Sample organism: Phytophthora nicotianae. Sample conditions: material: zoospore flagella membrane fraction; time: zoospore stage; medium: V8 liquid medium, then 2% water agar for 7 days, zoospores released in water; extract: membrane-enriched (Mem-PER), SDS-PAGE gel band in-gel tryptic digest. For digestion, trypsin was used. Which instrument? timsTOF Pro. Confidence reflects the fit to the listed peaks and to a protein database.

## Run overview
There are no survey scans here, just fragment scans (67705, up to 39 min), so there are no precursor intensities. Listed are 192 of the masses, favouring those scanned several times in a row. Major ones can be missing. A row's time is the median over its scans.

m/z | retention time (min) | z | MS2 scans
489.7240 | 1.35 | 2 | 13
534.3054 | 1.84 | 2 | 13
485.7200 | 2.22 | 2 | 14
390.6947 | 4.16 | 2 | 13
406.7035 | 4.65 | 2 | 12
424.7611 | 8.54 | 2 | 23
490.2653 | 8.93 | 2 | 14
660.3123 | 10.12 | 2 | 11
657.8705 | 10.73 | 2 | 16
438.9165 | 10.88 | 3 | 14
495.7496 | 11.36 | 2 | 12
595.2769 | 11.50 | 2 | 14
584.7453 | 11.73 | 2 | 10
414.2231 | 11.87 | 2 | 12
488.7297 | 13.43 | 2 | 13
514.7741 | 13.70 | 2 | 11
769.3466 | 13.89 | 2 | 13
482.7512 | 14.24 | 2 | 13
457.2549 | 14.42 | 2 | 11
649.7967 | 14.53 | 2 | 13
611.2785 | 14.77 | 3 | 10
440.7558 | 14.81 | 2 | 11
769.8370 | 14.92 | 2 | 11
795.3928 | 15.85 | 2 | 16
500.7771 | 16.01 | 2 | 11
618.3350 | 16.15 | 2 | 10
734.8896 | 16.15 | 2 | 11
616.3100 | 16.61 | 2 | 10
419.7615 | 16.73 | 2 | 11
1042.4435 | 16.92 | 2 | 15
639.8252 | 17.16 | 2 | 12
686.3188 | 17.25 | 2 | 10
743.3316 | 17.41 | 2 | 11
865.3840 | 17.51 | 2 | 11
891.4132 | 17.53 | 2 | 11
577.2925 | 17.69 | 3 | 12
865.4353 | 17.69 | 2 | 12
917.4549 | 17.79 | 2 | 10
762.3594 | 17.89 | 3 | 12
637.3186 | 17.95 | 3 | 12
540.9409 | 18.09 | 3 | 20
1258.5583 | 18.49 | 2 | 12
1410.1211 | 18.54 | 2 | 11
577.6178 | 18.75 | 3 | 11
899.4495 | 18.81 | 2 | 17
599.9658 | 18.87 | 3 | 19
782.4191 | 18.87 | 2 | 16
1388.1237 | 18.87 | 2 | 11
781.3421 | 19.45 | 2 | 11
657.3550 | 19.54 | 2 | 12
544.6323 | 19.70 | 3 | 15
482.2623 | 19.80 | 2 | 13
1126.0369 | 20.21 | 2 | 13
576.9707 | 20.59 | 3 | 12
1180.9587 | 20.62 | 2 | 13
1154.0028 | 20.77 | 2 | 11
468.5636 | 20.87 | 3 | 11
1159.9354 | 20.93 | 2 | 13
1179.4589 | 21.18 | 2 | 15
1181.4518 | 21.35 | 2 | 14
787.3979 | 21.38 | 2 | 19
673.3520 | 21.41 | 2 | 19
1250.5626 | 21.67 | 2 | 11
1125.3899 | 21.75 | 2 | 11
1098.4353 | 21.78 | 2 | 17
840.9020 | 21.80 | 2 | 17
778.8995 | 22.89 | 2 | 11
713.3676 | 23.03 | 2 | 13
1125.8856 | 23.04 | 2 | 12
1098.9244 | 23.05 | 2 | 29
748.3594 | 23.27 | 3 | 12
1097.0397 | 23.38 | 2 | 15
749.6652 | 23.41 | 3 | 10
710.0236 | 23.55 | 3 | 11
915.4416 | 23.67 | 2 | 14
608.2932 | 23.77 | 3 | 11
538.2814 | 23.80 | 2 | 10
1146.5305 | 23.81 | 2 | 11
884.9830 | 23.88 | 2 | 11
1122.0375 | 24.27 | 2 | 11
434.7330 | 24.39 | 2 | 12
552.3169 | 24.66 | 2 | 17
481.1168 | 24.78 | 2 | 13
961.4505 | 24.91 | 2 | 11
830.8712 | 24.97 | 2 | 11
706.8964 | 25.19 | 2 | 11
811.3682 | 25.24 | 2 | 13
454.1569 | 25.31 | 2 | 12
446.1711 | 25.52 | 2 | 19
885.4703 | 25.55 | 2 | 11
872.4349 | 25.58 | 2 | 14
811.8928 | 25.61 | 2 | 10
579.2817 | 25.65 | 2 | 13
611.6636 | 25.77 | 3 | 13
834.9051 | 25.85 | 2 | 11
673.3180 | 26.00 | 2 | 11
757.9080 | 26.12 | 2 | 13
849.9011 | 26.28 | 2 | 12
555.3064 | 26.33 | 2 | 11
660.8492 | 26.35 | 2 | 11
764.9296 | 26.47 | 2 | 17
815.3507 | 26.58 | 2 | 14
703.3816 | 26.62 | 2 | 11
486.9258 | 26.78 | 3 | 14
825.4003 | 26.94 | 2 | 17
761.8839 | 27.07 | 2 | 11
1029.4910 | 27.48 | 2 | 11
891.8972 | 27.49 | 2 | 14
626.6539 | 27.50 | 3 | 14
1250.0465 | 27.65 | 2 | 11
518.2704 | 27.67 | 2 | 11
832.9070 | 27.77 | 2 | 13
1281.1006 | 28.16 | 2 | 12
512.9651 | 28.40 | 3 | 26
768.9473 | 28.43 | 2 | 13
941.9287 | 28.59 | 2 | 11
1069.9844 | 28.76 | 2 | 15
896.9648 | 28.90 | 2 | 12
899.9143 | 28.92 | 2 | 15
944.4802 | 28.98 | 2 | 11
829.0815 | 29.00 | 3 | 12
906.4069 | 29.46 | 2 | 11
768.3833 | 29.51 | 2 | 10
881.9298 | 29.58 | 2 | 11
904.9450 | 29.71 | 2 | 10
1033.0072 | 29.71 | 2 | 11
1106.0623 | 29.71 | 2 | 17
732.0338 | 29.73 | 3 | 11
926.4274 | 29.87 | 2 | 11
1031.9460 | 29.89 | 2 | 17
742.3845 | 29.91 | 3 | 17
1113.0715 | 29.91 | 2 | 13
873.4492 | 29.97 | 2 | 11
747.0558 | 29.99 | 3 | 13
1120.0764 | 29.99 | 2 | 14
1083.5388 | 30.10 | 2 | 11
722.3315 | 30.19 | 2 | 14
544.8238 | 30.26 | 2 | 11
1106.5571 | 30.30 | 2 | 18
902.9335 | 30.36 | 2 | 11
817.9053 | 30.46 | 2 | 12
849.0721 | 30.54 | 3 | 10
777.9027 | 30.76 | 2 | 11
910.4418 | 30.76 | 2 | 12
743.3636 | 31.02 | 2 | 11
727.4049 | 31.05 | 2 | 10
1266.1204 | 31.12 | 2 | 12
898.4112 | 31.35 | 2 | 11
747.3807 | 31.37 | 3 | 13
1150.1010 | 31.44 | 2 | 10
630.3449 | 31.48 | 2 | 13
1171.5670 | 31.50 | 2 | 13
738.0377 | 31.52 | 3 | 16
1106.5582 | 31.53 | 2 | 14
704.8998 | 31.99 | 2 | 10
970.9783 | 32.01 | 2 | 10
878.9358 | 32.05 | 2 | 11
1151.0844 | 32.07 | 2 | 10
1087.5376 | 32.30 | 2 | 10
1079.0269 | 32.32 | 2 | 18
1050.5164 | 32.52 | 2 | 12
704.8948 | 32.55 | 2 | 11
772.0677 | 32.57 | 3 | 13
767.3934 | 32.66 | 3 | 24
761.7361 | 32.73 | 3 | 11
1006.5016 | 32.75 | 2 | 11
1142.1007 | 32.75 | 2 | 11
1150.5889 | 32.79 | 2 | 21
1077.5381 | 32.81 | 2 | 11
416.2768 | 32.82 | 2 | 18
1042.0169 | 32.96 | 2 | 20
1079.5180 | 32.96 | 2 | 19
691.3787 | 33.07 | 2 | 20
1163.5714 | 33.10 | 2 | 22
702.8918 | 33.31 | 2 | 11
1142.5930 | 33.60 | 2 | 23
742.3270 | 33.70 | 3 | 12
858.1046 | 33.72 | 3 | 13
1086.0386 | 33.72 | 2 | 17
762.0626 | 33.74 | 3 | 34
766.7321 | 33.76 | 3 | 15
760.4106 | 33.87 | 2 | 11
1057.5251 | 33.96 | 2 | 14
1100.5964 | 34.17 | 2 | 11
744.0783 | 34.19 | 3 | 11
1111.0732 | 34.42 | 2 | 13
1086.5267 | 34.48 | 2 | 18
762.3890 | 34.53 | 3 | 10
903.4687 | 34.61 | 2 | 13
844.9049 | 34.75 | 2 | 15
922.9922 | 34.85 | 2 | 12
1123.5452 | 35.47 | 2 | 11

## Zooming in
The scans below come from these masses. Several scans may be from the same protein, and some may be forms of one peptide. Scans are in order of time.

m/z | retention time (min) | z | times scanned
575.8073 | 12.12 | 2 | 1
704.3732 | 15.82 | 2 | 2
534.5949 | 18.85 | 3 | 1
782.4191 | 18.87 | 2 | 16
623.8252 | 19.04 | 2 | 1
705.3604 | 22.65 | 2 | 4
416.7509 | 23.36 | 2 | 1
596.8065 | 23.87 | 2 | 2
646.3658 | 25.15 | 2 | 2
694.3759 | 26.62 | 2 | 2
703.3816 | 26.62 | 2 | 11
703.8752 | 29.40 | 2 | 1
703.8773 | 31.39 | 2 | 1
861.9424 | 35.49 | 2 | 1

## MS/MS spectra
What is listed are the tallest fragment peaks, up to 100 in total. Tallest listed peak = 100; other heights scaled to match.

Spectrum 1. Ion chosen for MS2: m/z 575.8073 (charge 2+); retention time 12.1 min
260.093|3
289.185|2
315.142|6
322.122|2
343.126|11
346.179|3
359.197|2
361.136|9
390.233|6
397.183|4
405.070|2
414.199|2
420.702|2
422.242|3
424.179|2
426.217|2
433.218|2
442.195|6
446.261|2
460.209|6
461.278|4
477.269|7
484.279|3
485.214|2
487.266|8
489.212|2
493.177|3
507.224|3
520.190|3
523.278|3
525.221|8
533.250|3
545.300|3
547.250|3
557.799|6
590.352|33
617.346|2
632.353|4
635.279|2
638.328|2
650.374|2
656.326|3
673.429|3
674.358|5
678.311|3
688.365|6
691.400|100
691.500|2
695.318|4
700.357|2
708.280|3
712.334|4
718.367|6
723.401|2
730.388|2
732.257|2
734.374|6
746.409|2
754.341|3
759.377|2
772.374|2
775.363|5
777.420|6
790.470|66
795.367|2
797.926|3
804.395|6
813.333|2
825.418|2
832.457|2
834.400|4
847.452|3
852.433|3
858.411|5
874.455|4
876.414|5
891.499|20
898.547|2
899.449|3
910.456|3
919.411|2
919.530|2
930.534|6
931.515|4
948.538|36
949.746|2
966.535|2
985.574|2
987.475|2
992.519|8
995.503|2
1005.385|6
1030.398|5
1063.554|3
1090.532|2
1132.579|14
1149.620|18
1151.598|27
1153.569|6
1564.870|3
Proposed peptides:
1. SDGTVTLSTAAK: confident, 99%
Fragment assignments: 691.400 y7 | 790.470 y8 | 948.538 y10 | 590.352 y6 | 343.126 b4-H2O | 361.136 b4 | 477.269 y5 | 460.209 b5 | 442.195 b5-H2O | 930.534 y10-H2O | 390.233 y4 | 931.515 y10-NH3 | 656.326 b7-H2O | 523.278 y11-H2O 2+ | 1063.554 y11 | 446.261 y9 2+ | 289.185 y3

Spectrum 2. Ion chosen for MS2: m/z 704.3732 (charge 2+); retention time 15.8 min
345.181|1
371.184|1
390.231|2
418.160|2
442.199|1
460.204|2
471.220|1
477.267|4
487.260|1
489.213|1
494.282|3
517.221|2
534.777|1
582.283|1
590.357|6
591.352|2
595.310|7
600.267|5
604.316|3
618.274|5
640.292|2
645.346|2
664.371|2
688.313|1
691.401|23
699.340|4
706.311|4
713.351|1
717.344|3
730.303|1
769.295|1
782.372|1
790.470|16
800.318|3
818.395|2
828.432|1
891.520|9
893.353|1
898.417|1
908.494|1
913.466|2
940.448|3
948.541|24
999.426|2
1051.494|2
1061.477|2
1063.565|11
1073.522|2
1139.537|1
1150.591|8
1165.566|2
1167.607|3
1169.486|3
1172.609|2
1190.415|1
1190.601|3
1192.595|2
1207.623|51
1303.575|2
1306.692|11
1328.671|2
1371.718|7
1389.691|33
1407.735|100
Relative to scan 1, the neutral mass is about 257.13 Da heavier. The peaks in common include that scan's y4, y5, y6, y7, y8, y10 and y11. Shifted by that mass: that scan's b4 to 618.274 (b7 here), b5 to 717.344 (b8 here).
Proposed peptides:
1. TVGSDGTVTLSTAAK: confident, 99%
Fragment assignments: 1407.735 parent | 1207.623 y13 | 948.541 y10 | 691.401 y7 | 790.470 y8 | 1306.692 y14 | 1063.565 y11 | 891.520 y9 | 1150.591 y12 | 595.310 y13-H2O 2+ | 590.357 y6 | 600.267 b7-H2O | 618.274 b7 | 699.340 b8-H2O | 477.267 y5 | 717.344 b8 | 1190.601 b13 | 604.316 y13 2+ | 517.221 b6 | 913.466 b10-H2O | 818.395 b9 | 460.204 b5 | 390.231 y4 | 442.199 b5-H2O | 345.181 b4

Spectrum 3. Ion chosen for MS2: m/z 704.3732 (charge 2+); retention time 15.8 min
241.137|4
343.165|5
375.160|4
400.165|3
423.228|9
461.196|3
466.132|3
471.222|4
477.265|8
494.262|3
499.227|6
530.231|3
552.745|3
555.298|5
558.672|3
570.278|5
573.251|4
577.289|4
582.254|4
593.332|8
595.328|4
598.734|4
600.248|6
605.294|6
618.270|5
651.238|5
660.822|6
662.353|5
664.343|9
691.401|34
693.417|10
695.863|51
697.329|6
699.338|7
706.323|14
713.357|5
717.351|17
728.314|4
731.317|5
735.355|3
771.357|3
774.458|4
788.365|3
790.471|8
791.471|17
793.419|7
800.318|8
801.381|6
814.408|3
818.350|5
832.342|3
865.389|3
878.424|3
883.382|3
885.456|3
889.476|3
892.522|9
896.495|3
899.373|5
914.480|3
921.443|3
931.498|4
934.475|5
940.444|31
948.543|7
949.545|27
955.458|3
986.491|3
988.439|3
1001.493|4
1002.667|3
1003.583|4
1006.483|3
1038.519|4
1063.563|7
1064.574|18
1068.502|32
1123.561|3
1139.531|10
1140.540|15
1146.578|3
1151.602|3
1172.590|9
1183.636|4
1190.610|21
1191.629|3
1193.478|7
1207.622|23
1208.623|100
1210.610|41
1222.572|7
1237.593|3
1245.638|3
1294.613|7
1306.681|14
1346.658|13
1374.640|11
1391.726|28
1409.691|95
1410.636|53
The same precursor as scan 2 and at about the same time. Shared peaks include scan 2's b13, y5, y7, y8, y10, y11, y13 and y14.
Proposed peptides:
1. TVGSDGTVTLSTAAK: confident, 99%
Fragment assignments: 695.863 parent-NH3 2+ | 691.401 y7 | 1207.622 y13 | 1190.610 b13 | 717.351 b8 | 1306.681 y14 | 1172.590 b13-H2O | 477.265 y5 | 790.471 y8 | 699.338 b8-H2O | 948.543 y10 | 1063.563 y11 | 618.270 b7 | 931.498 y10-NH3

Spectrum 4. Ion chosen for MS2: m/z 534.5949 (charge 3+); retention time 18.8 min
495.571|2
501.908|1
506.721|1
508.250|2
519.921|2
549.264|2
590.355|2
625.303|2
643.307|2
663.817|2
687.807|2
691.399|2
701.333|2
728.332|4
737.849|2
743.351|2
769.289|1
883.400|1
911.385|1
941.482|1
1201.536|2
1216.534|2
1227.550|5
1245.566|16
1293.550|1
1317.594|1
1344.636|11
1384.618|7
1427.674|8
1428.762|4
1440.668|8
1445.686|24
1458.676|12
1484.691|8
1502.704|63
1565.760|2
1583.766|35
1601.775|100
Proposed peptides:
1. VGTVGSDGTVTLSTAAK with a calcium ion in place of two protons (+37.947 Da) (unlocalised): tentative, 40%
Fragment assignments: 1601.775 parent | 1502.704 y16 | 1445.686 y15 | 1245.566 y13 | 1344.636 y14 | 1427.674 y15-H2O | 1484.691 y16-H2O | 1384.618 b15 | 1227.550 y13-H2O | 590.355 y6 | 691.399 y7 | 663.817 y14-H2O 2+ | 743.351 y16-NH3 2+ | 911.385 b10

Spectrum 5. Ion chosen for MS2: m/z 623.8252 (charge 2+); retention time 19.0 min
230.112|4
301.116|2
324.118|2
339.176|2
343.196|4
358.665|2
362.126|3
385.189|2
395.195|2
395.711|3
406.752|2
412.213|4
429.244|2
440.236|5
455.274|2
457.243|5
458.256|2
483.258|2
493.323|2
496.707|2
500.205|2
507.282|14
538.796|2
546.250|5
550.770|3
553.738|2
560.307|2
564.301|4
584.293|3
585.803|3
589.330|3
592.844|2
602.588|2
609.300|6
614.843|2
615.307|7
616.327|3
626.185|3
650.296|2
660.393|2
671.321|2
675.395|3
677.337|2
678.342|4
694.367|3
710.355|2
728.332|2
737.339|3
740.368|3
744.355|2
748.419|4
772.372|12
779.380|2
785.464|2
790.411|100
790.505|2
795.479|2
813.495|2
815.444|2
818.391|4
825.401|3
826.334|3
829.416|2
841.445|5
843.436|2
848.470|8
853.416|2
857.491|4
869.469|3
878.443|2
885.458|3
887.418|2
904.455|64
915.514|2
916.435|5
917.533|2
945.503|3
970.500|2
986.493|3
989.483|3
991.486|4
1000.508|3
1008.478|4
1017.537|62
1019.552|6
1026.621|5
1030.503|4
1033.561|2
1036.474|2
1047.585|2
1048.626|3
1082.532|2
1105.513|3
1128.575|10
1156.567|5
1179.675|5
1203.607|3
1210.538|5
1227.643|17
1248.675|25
Proposed peptides:
1. TQLNPWTGTTK: tentative, 50%
Fragment assignments: 790.411 y7 | 904.455 y8 | 1017.537 y9 | 507.282 y5 | 1128.575 y10-NH3 | 615.307 parent-NH3 2+ | 457.243 b4 | 343.196 b3 | 230.112 b2 | 564.301 y10-H2O 2+ | 740.368 b6 | 395.711 y7 2+ | 1000.508 y9-NH3 | 887.418 y8-NH3 | 429.244 a4 | 1082.532 b10-H2O | 385.189 int(PWT)

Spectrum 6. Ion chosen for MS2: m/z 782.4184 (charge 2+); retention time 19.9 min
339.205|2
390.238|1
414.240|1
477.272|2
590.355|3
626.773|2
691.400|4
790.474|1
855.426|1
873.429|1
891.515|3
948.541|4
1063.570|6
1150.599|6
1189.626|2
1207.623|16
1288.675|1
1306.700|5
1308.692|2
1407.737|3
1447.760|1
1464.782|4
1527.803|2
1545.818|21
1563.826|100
Against scan 2, this peptide measures about 156.09 Da heavier. Shared peaks include scan 2's y7, y8, y9, y10, y11, y12, y13 and y14. Moved by the same mass: scan 2's b8 to 873.429 (b10 here).
Proposed peptides:
1. VGTVGSDGTVTLSTAAK: confident, 99%
Fragment assignments: 1563.826 parent | 1207.623 y13 | 1063.570 y11 | 1150.599 y12 | 1306.700 y14 | 948.541 y10 | 691.400 y7 | 1464.782 y16 | 1407.737 y15 | 590.355 y6 | 891.515 y9 | 477.272 y5 | 1189.626 y13-H2O | 339.205 b4-H2O | 790.474 y8 | 390.238 y4 | 414.240 b5 | 1288.675 y14-H2O | 873.429 b10 | 855.426 b10-H2O | 1447.760 y16-NH3

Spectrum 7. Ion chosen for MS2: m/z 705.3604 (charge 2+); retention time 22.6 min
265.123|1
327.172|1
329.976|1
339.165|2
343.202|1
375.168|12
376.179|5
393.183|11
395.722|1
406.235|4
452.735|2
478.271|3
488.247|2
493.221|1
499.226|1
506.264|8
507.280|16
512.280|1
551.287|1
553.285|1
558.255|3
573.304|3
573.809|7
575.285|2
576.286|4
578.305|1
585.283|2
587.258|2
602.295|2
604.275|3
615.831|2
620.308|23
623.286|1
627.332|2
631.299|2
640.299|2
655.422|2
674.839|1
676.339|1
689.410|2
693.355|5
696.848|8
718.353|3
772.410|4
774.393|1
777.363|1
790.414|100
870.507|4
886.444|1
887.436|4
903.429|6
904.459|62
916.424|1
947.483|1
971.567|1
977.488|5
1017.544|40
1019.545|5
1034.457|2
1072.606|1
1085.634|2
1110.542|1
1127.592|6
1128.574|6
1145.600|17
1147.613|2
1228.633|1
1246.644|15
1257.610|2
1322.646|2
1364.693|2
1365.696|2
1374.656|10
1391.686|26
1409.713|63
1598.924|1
Proposed peptides:
1. YTQLNPWTGTTK: confident, 99%
Fragment assignments: 790.414 y7 | 1409.713 parent | 904.459 y8 | 1017.544 y9 | 620.308 b5 | 1145.600 y10 | 507.280 y5 | 1246.644 y11 | 375.168 b3-H2O | 393.183 b3 | 696.848 parent-NH3 2+ | 506.264 b4 | 1127.592 y10-H2O | 1128.574 y10-NH3 | 693.355 y6 | 772.410 y7-H2O | 406.235 y4 | 887.436 y8-NH3 | 573.304 y10 2+ | 478.271 a4 | 488.247 b4-H2O | 452.735 y8 2+ | 602.295 b5-H2O | 265.123 b2 | 1228.633 y11-H2O | 886.444 y8-H2O | 676.339 y6-NH3 | 343.202 int(TQL)

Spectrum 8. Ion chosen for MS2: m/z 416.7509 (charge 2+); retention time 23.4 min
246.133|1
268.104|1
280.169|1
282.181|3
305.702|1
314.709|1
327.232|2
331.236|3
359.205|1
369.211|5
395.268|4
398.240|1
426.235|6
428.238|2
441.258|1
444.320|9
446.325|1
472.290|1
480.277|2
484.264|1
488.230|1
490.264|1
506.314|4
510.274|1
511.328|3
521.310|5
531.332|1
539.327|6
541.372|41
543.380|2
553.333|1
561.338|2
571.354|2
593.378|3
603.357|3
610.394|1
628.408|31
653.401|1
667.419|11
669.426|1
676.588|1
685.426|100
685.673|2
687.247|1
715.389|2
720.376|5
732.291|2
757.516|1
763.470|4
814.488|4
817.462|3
Proposed peptides:
1. FGSPLALK: confident, 99%
Fragment assignments: 685.426 y7 | 541.372 y5 | 628.408 y6 | 667.419 y7-H2O | 444.320 y4 | 395.268 int(PLAL) | 282.181 int(PLA) | 331.236 y3 | 610.394 y6-H2O | 314.709 y6 2+ | 484.264 b5-H2O | 305.702 y6-H2O 2+

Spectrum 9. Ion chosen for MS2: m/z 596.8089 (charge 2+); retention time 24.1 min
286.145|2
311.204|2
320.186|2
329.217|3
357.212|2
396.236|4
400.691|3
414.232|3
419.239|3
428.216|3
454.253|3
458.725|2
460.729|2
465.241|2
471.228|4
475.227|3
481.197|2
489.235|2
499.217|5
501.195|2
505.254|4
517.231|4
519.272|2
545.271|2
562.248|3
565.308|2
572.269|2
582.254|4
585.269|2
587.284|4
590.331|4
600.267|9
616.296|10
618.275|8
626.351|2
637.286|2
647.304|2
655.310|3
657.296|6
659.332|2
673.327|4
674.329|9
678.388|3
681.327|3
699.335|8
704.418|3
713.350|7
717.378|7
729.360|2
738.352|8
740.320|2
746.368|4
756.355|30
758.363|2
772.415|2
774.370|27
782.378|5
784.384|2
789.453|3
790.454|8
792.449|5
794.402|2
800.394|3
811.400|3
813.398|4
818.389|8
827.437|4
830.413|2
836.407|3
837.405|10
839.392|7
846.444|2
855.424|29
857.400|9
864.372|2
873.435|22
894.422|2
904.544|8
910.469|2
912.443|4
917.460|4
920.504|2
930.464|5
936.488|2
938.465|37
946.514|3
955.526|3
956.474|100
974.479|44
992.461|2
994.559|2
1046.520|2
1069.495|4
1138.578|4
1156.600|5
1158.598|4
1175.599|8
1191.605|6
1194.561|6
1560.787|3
Against scan 6, this peptide measures about 371.22 Da lighter. Shared peaks include that scan's b5 and b10. Moved by the same mass: scan 6's y7 to 320.186 (y3 here), y13 to 836.407 (y9 here).
Proposed peptides:
1. VGTVGSDGTVTLS: confident, 99%
Fragment assignments: 956.474 b11-H2O | 974.479 b11 | 756.355 b9-H2O | 855.424 b10-H2O | 774.370 b9 | 873.435 b10 | 616.296 b7 | 674.329 y7-H2O | 818.389 y9-H2O | 746.368 a9 | 673.327 b8 | 917.460 y10-H2O | 414.232 b5 | 655.310 b8-H2O | 329.217 a4 | 836.407 y9 | 357.212 b4 | 320.186 y3

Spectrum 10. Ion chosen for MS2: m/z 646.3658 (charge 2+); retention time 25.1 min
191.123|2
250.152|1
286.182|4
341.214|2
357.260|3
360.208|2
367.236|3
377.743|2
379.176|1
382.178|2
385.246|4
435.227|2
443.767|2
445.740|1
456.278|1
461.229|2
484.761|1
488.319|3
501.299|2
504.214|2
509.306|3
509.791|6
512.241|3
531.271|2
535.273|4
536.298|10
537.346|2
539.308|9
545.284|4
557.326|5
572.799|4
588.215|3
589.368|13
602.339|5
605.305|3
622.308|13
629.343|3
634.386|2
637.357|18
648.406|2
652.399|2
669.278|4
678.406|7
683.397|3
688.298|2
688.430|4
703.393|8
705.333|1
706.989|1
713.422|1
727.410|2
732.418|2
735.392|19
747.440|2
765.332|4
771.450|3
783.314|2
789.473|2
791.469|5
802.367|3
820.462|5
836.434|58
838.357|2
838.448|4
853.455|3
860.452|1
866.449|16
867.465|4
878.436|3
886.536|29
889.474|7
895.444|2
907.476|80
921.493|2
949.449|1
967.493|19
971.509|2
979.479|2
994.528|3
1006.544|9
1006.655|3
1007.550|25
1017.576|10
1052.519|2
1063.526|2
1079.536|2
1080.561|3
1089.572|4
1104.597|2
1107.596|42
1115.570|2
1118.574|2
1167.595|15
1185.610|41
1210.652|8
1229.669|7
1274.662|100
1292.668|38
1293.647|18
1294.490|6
Proposed peptides:
1. ALTVATLSVSSDK: confident, 99%
Fragment assignments: 907.476 y9 | 836.434 y8 | 1107.596 y11 | 735.392 y7 | 637.357 parent-H2O 2+ | 622.308 y6 | 1006.544 y10 | 889.474 y9-H2O | 557.326 b6 | 602.339 y12-NH3 2+ | 385.246 b4 | 535.273 y5 | 1089.572 y11-H2O | 367.236 b4-H2O | 652.399 b7-H2O | 456.278 b5

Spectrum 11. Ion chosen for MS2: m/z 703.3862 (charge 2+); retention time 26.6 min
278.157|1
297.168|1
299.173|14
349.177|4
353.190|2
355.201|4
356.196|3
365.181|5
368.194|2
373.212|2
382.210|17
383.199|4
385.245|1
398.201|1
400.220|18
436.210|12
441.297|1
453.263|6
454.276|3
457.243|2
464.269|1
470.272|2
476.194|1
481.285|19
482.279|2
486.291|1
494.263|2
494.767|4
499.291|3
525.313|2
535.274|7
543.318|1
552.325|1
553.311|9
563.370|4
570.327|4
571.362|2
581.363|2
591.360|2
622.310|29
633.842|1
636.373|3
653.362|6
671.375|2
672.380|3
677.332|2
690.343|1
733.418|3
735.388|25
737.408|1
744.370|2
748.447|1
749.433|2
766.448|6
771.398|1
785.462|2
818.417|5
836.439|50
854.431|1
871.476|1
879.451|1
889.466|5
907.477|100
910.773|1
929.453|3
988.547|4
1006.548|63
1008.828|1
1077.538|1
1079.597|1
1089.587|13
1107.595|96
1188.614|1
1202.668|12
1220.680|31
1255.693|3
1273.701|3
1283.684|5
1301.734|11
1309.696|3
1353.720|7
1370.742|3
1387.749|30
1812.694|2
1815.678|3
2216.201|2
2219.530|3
Compared with scan 10, this peptide measures about 114.04 Da heavier. The peaks in common include that scan's y5, y6, y7, y8, y9, y10 and y11. Moved by the same mass: scan 10's b4 to 499.291 (b5 here), b5 to 570.327 (b6 here), b6 to 671.375 (b7 here).
Proposed peptides:
1. NALTVATLSVSSDK: confident, 99%
Fragment assignments: 907.477 y9 | 1107.595 y11 | 1006.548 y10 | 836.439 y8 | 1220.680 y12 | 622.310 y6 | 735.388 y7 | 481.285 b5-H2O | 400.220 b4 | 382.210 b4-H2O | 299.173 b3 | 1089.587 y11-H2O | 1202.668 y12-H2O | 436.210 y4 | 535.274 y5 | 766.448 b8-H2O | 653.362 b7-H2O | 889.466 y9-H2O | 988.547 y10-H2O | 570.327 b6 | 383.199 b4-NH3 | 494.767 y10-H2O 2+ | 349.177 y3 | 499.291 b5 | 1273.701 y13-H2O | 368.194 y7 2+ | 373.212 int(TVAT) | 671.375 b7 | 385.245 int(ALTV)

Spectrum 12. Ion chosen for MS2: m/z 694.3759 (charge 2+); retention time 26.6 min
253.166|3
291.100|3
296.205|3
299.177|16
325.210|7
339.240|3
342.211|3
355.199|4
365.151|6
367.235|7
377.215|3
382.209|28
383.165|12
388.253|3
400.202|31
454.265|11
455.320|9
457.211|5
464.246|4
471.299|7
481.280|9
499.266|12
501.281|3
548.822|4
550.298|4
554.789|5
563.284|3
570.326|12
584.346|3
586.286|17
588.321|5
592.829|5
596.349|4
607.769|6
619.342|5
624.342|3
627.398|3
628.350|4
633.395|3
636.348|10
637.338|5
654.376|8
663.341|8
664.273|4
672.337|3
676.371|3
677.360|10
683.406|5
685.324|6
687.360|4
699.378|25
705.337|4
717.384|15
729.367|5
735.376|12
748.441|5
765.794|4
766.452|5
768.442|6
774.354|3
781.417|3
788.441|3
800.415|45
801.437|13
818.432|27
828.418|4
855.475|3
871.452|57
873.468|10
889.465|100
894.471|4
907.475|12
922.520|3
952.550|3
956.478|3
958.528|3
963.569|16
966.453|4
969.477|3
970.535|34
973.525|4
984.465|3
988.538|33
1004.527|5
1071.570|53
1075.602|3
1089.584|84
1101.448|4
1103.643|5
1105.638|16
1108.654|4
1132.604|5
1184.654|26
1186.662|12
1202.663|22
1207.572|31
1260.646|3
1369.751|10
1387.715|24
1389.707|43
Proposed peptides:
1. NALTVATLSVSSD[-18.0106]K: doubtful, 35%
2. NALTVATLS[-18.0106]VSSDK: doubtful, 15%
3. NALTVATLSVS[-18.0106]SDK: doubtful, 15%
4. NALTVATLSVSS[-18.0106]DK: doubtful, 15%
Localization is not certain.
Fragment assignments (top candidate): 889.465 y9 | 1089.584 y11 | 871.452 y9-H2O | 1071.570 y11-H2O | 800.415 y8-H2O | 970.535 y10-H2O | 988.538 y10 | 382.209 b4-H2O | 818.432 y8 | 1184.654 y12-H2O | 699.378 y7-H2O | 1202.663 y12 | 586.286 y6-H2O | 299.177 b3 | 717.384 y7 | 570.326 b6 | 481.280 b5-H2O | 592.829 y12-H2O 2+ | 766.452 b8-H2O | 628.350 y13-H2O 2+ | 952.550 b10-H2O

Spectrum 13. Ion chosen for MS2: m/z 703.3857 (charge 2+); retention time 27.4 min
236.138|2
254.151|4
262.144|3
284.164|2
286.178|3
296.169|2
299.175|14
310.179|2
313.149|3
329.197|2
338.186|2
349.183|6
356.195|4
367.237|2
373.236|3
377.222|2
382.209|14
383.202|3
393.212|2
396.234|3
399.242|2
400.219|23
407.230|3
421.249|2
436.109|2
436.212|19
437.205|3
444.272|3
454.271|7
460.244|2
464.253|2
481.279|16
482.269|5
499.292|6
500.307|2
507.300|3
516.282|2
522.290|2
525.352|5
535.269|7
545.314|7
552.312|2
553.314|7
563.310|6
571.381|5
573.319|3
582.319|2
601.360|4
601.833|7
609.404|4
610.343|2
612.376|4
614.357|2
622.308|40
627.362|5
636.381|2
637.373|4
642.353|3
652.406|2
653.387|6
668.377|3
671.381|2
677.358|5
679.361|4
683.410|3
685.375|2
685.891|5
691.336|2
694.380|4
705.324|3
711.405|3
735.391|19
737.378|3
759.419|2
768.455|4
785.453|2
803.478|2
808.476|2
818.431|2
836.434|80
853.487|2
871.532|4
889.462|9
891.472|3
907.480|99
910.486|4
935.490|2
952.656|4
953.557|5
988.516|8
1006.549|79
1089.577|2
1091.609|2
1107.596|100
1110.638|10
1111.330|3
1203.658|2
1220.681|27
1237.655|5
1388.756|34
Same precursor as scan 11. Recurring here: scan 11's y5, y6, y7, y8, y9, y10, y11 and y12.
Proposed peptides:
1. NALTVATLSVSSDK: confident, 99%
Fragment assignments: 1107.596 y11 | 907.480 y9 | 836.434 y8 | 1006.549 y10 | 622.308 y6 | 1220.681 y12 | 400.219 b4 | 436.212 y4 | 735.391 y7 | 481.279 b5-H2O | 299.175 b3 | 382.209 b4-H2O | 889.462 y9-H2O | 988.516 y10-H2O | 535.269 y5 | 601.833 y12-H2O 2+ | 499.292 b5 | 482.269 b5-NH3 | 694.380 parent-H2O 2+ | 262.144 y2 | 383.202 b4-NH3 | 286.178 int(ALT) | 552.312 b6-H2O | 671.381 b7 | 1089.577 y11-H2O | 1203.658 y12-NH3 | 853.487 b9-H2O | 818.431 y8-H2O

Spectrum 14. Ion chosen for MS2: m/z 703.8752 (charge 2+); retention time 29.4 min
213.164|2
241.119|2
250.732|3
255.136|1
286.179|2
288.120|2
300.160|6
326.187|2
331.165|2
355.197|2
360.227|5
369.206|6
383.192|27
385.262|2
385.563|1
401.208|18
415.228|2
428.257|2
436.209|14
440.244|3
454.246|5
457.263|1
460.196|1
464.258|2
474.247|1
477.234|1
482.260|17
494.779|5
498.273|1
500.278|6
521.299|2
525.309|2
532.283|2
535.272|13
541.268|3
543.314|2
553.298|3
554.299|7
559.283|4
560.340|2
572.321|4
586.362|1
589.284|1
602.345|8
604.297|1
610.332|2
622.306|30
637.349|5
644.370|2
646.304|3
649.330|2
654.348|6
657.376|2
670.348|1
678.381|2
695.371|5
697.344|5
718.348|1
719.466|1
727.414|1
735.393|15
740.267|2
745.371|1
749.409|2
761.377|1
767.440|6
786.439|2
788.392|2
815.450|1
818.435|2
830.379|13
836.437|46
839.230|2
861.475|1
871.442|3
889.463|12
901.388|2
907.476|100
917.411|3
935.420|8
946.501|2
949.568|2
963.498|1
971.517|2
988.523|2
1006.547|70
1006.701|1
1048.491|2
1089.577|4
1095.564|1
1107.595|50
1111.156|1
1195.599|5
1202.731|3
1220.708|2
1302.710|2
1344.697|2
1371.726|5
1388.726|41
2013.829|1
Relative to scan 11, the neutral mass is about 0.98 Da heavier. Shared peaks include that scan's y4, y5, y6, y7, y8, y9, y10 and y11. Moved by the same mass: scan 11's b3 to 300.160, b4 to 401.208, b5 to 500.278.
Proposed peptides:
1. N[+0.9840]ALTVATLSVSSDK: confident, 99%
Fragment assignments: 907.476 y9 | 1006.547 y10 | 1107.595 y11 | 836.437 y8 | 622.306 y6 | 383.192 b4-H2O | 401.208 b4 | 482.260 b5-H2O | 735.393 y7 | 436.209 y4 | 535.272 y5 | 889.463 y9-H2O | 554.299 y11 2+ | 654.348 b7-H2O | 767.440 b8-H2O | 500.278 b5 | 300.160 b3 | 494.779 y10-H2O 2+ | 637.349 y13-H2O 2+ | 454.246 y9 2+ | 695.371 parent-NH3 2+ | 1089.577 y11-H2O | 553.298 b6-H2O | 331.165 y3-H2O | 286.179 int(ALT) | 818.435 y8-H2O | 988.523 y10-H2O | 604.297 y6-H2O | 718.348 y7-NH3

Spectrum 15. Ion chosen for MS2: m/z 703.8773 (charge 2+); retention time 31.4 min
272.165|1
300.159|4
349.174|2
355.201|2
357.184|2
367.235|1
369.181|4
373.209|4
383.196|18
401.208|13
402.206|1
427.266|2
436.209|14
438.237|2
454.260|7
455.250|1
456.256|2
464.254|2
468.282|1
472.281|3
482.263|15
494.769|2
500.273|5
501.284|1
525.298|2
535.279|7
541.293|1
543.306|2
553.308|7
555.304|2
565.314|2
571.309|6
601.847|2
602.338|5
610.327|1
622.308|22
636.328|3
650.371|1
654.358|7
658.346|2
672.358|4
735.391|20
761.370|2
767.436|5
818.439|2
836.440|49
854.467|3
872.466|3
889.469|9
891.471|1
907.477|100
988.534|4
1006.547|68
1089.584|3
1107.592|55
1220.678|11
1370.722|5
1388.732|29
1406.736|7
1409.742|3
The same precursor as scan 14, but 2 min later. Shared peaks include that scan's y4, y5, y6, y7, y8, y9, y10 and y11.
Proposed peptides:
1. N[+0.9840]ALTVATLSVSSDK: confident, 99%
Fragment assignments: 907.477 y9 | 1006.547 y10 | 1107.592 y11 | 836.440 y8 | 622.308 y6 | 735.391 y7 | 383.196 b4-H2O | 482.263 b5-H2O | 436.209 y4 | 401.208 b4 | 1220.678 y12 | 889.469 y9-H2O | 535.279 y5 | 1406.736 parent | 553.308 b6-H2O | 571.309 b6 | 500.273 b5 | 602.338 y12-NH3 2+ | 767.436 b8-H2O | 300.159 b3 | 672.358 b7 | 988.534 y10-H2O | 373.209 a4 | 854.467 b9-H2O | 472.281 a5 | 1089.584 y11-H2O | 872.466 b9 | 818.439 y8-H2O | 349.174 y3 | 494.769 y10-H2O 2+ | 272.165 a3

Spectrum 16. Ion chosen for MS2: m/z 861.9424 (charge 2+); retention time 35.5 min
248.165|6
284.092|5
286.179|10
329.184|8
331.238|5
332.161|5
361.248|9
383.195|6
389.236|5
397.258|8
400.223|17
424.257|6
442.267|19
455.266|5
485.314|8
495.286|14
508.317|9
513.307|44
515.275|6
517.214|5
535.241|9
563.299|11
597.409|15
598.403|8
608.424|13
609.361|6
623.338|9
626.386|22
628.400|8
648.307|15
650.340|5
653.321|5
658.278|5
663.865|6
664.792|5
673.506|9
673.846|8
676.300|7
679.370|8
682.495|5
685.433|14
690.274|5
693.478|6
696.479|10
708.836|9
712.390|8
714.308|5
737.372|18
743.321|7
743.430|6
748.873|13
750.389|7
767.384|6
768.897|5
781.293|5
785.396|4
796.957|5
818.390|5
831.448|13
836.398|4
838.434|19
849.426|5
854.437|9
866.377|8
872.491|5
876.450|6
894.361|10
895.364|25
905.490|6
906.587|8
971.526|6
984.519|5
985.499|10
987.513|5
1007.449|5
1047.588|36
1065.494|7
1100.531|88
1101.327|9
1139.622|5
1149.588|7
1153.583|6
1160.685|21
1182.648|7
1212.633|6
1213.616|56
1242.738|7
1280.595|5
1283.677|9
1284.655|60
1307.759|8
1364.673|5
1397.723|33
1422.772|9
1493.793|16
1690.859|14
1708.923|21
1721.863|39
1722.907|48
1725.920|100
Compared with scan 8, this peptide measures about 890.38 Da heavier. Shared peaks include scan 8's y3, y6 and y7.
Proposed peptides:
1. NDADFITNFGSPLALK: fairly confident, 90%
Fragment assignments: 1047.588 y10 | 1160.685 y11 | 1493.793 y14 | 648.307 a6 | 685.433 y7 | 1422.772 y13 | 628.400 y6 | 1307.759 y12 | 676.300 b6 | 331.238 y3 | 284.092 b3-NH3 | 658.278 b6-H2O

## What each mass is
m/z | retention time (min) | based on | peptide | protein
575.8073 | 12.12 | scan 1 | SDGTVTLSTAAK | Uncharacterized protein (A0A0W8BV22)
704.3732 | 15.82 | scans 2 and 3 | TVGSDGTVTLSTAAK | Uncharacterized protein (A0A0W8BV22)
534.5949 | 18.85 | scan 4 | VGTVGSDGTVTLSTAAK with a calcium ion in place of two protons (+37.947 Da); the site is not settled (only a guess) | Uncharacterized protein (A0A0W8BV22), if the peptide is right
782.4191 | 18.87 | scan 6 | VGTVGSDGTVTLSTAAK | Uncharacterized protein (A0A0W8BV22)
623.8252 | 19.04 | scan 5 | TQLNPWTGTTK (uncertain) | Uncharacterized protein (A0A0W8BV22), if the peptide is right
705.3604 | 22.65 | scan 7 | YTQLNPWTGTTK | Uncharacterized protein (A0A0W8BV22)
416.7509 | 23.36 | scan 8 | FGSPLALK | Uncharacterized protein (A0A0W8BV22)
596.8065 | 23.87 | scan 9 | VGTVGSDGTVTLS | Uncharacterized protein (A0A0W8BV22)
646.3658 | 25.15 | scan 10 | ALTVATLSVSSDK | Uncharacterized protein (A0A0W8BV22)
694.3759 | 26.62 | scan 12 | NALTVATLSVSSD[-18.0106]K (only a guess) | Uncharacterized protein (A0A0W8BV22), if the peptide is right
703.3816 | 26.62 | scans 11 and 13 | NALTVATLSVSSDK | Uncharacterized protein (A0A0W8BV22)
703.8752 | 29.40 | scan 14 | N[+0.9840]ALTVATLSVSSDK | Uncharacterized protein (A0A0W8BV22)
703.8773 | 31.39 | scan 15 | N[+0.9840]ALTVATLSVSSDK | Uncharacterized protein (A0A0W8BV22)
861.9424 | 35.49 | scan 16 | NDADFITNFGSPLALK | Uncharacterized protein (A0A0W8BV22)

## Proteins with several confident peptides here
- Scans 1, 2, 3, 6, 7, 8, 9, 10, 11, 13, 14, 15 and 16: 9 peptides of Uncharacterized protein (AM587_10008044, A0A0W8BV22). These scans cover residues 257-273, 279-294, 307-318 and 376-389 of its 604 residues. Scans 4, 5 and 12 may belong here too.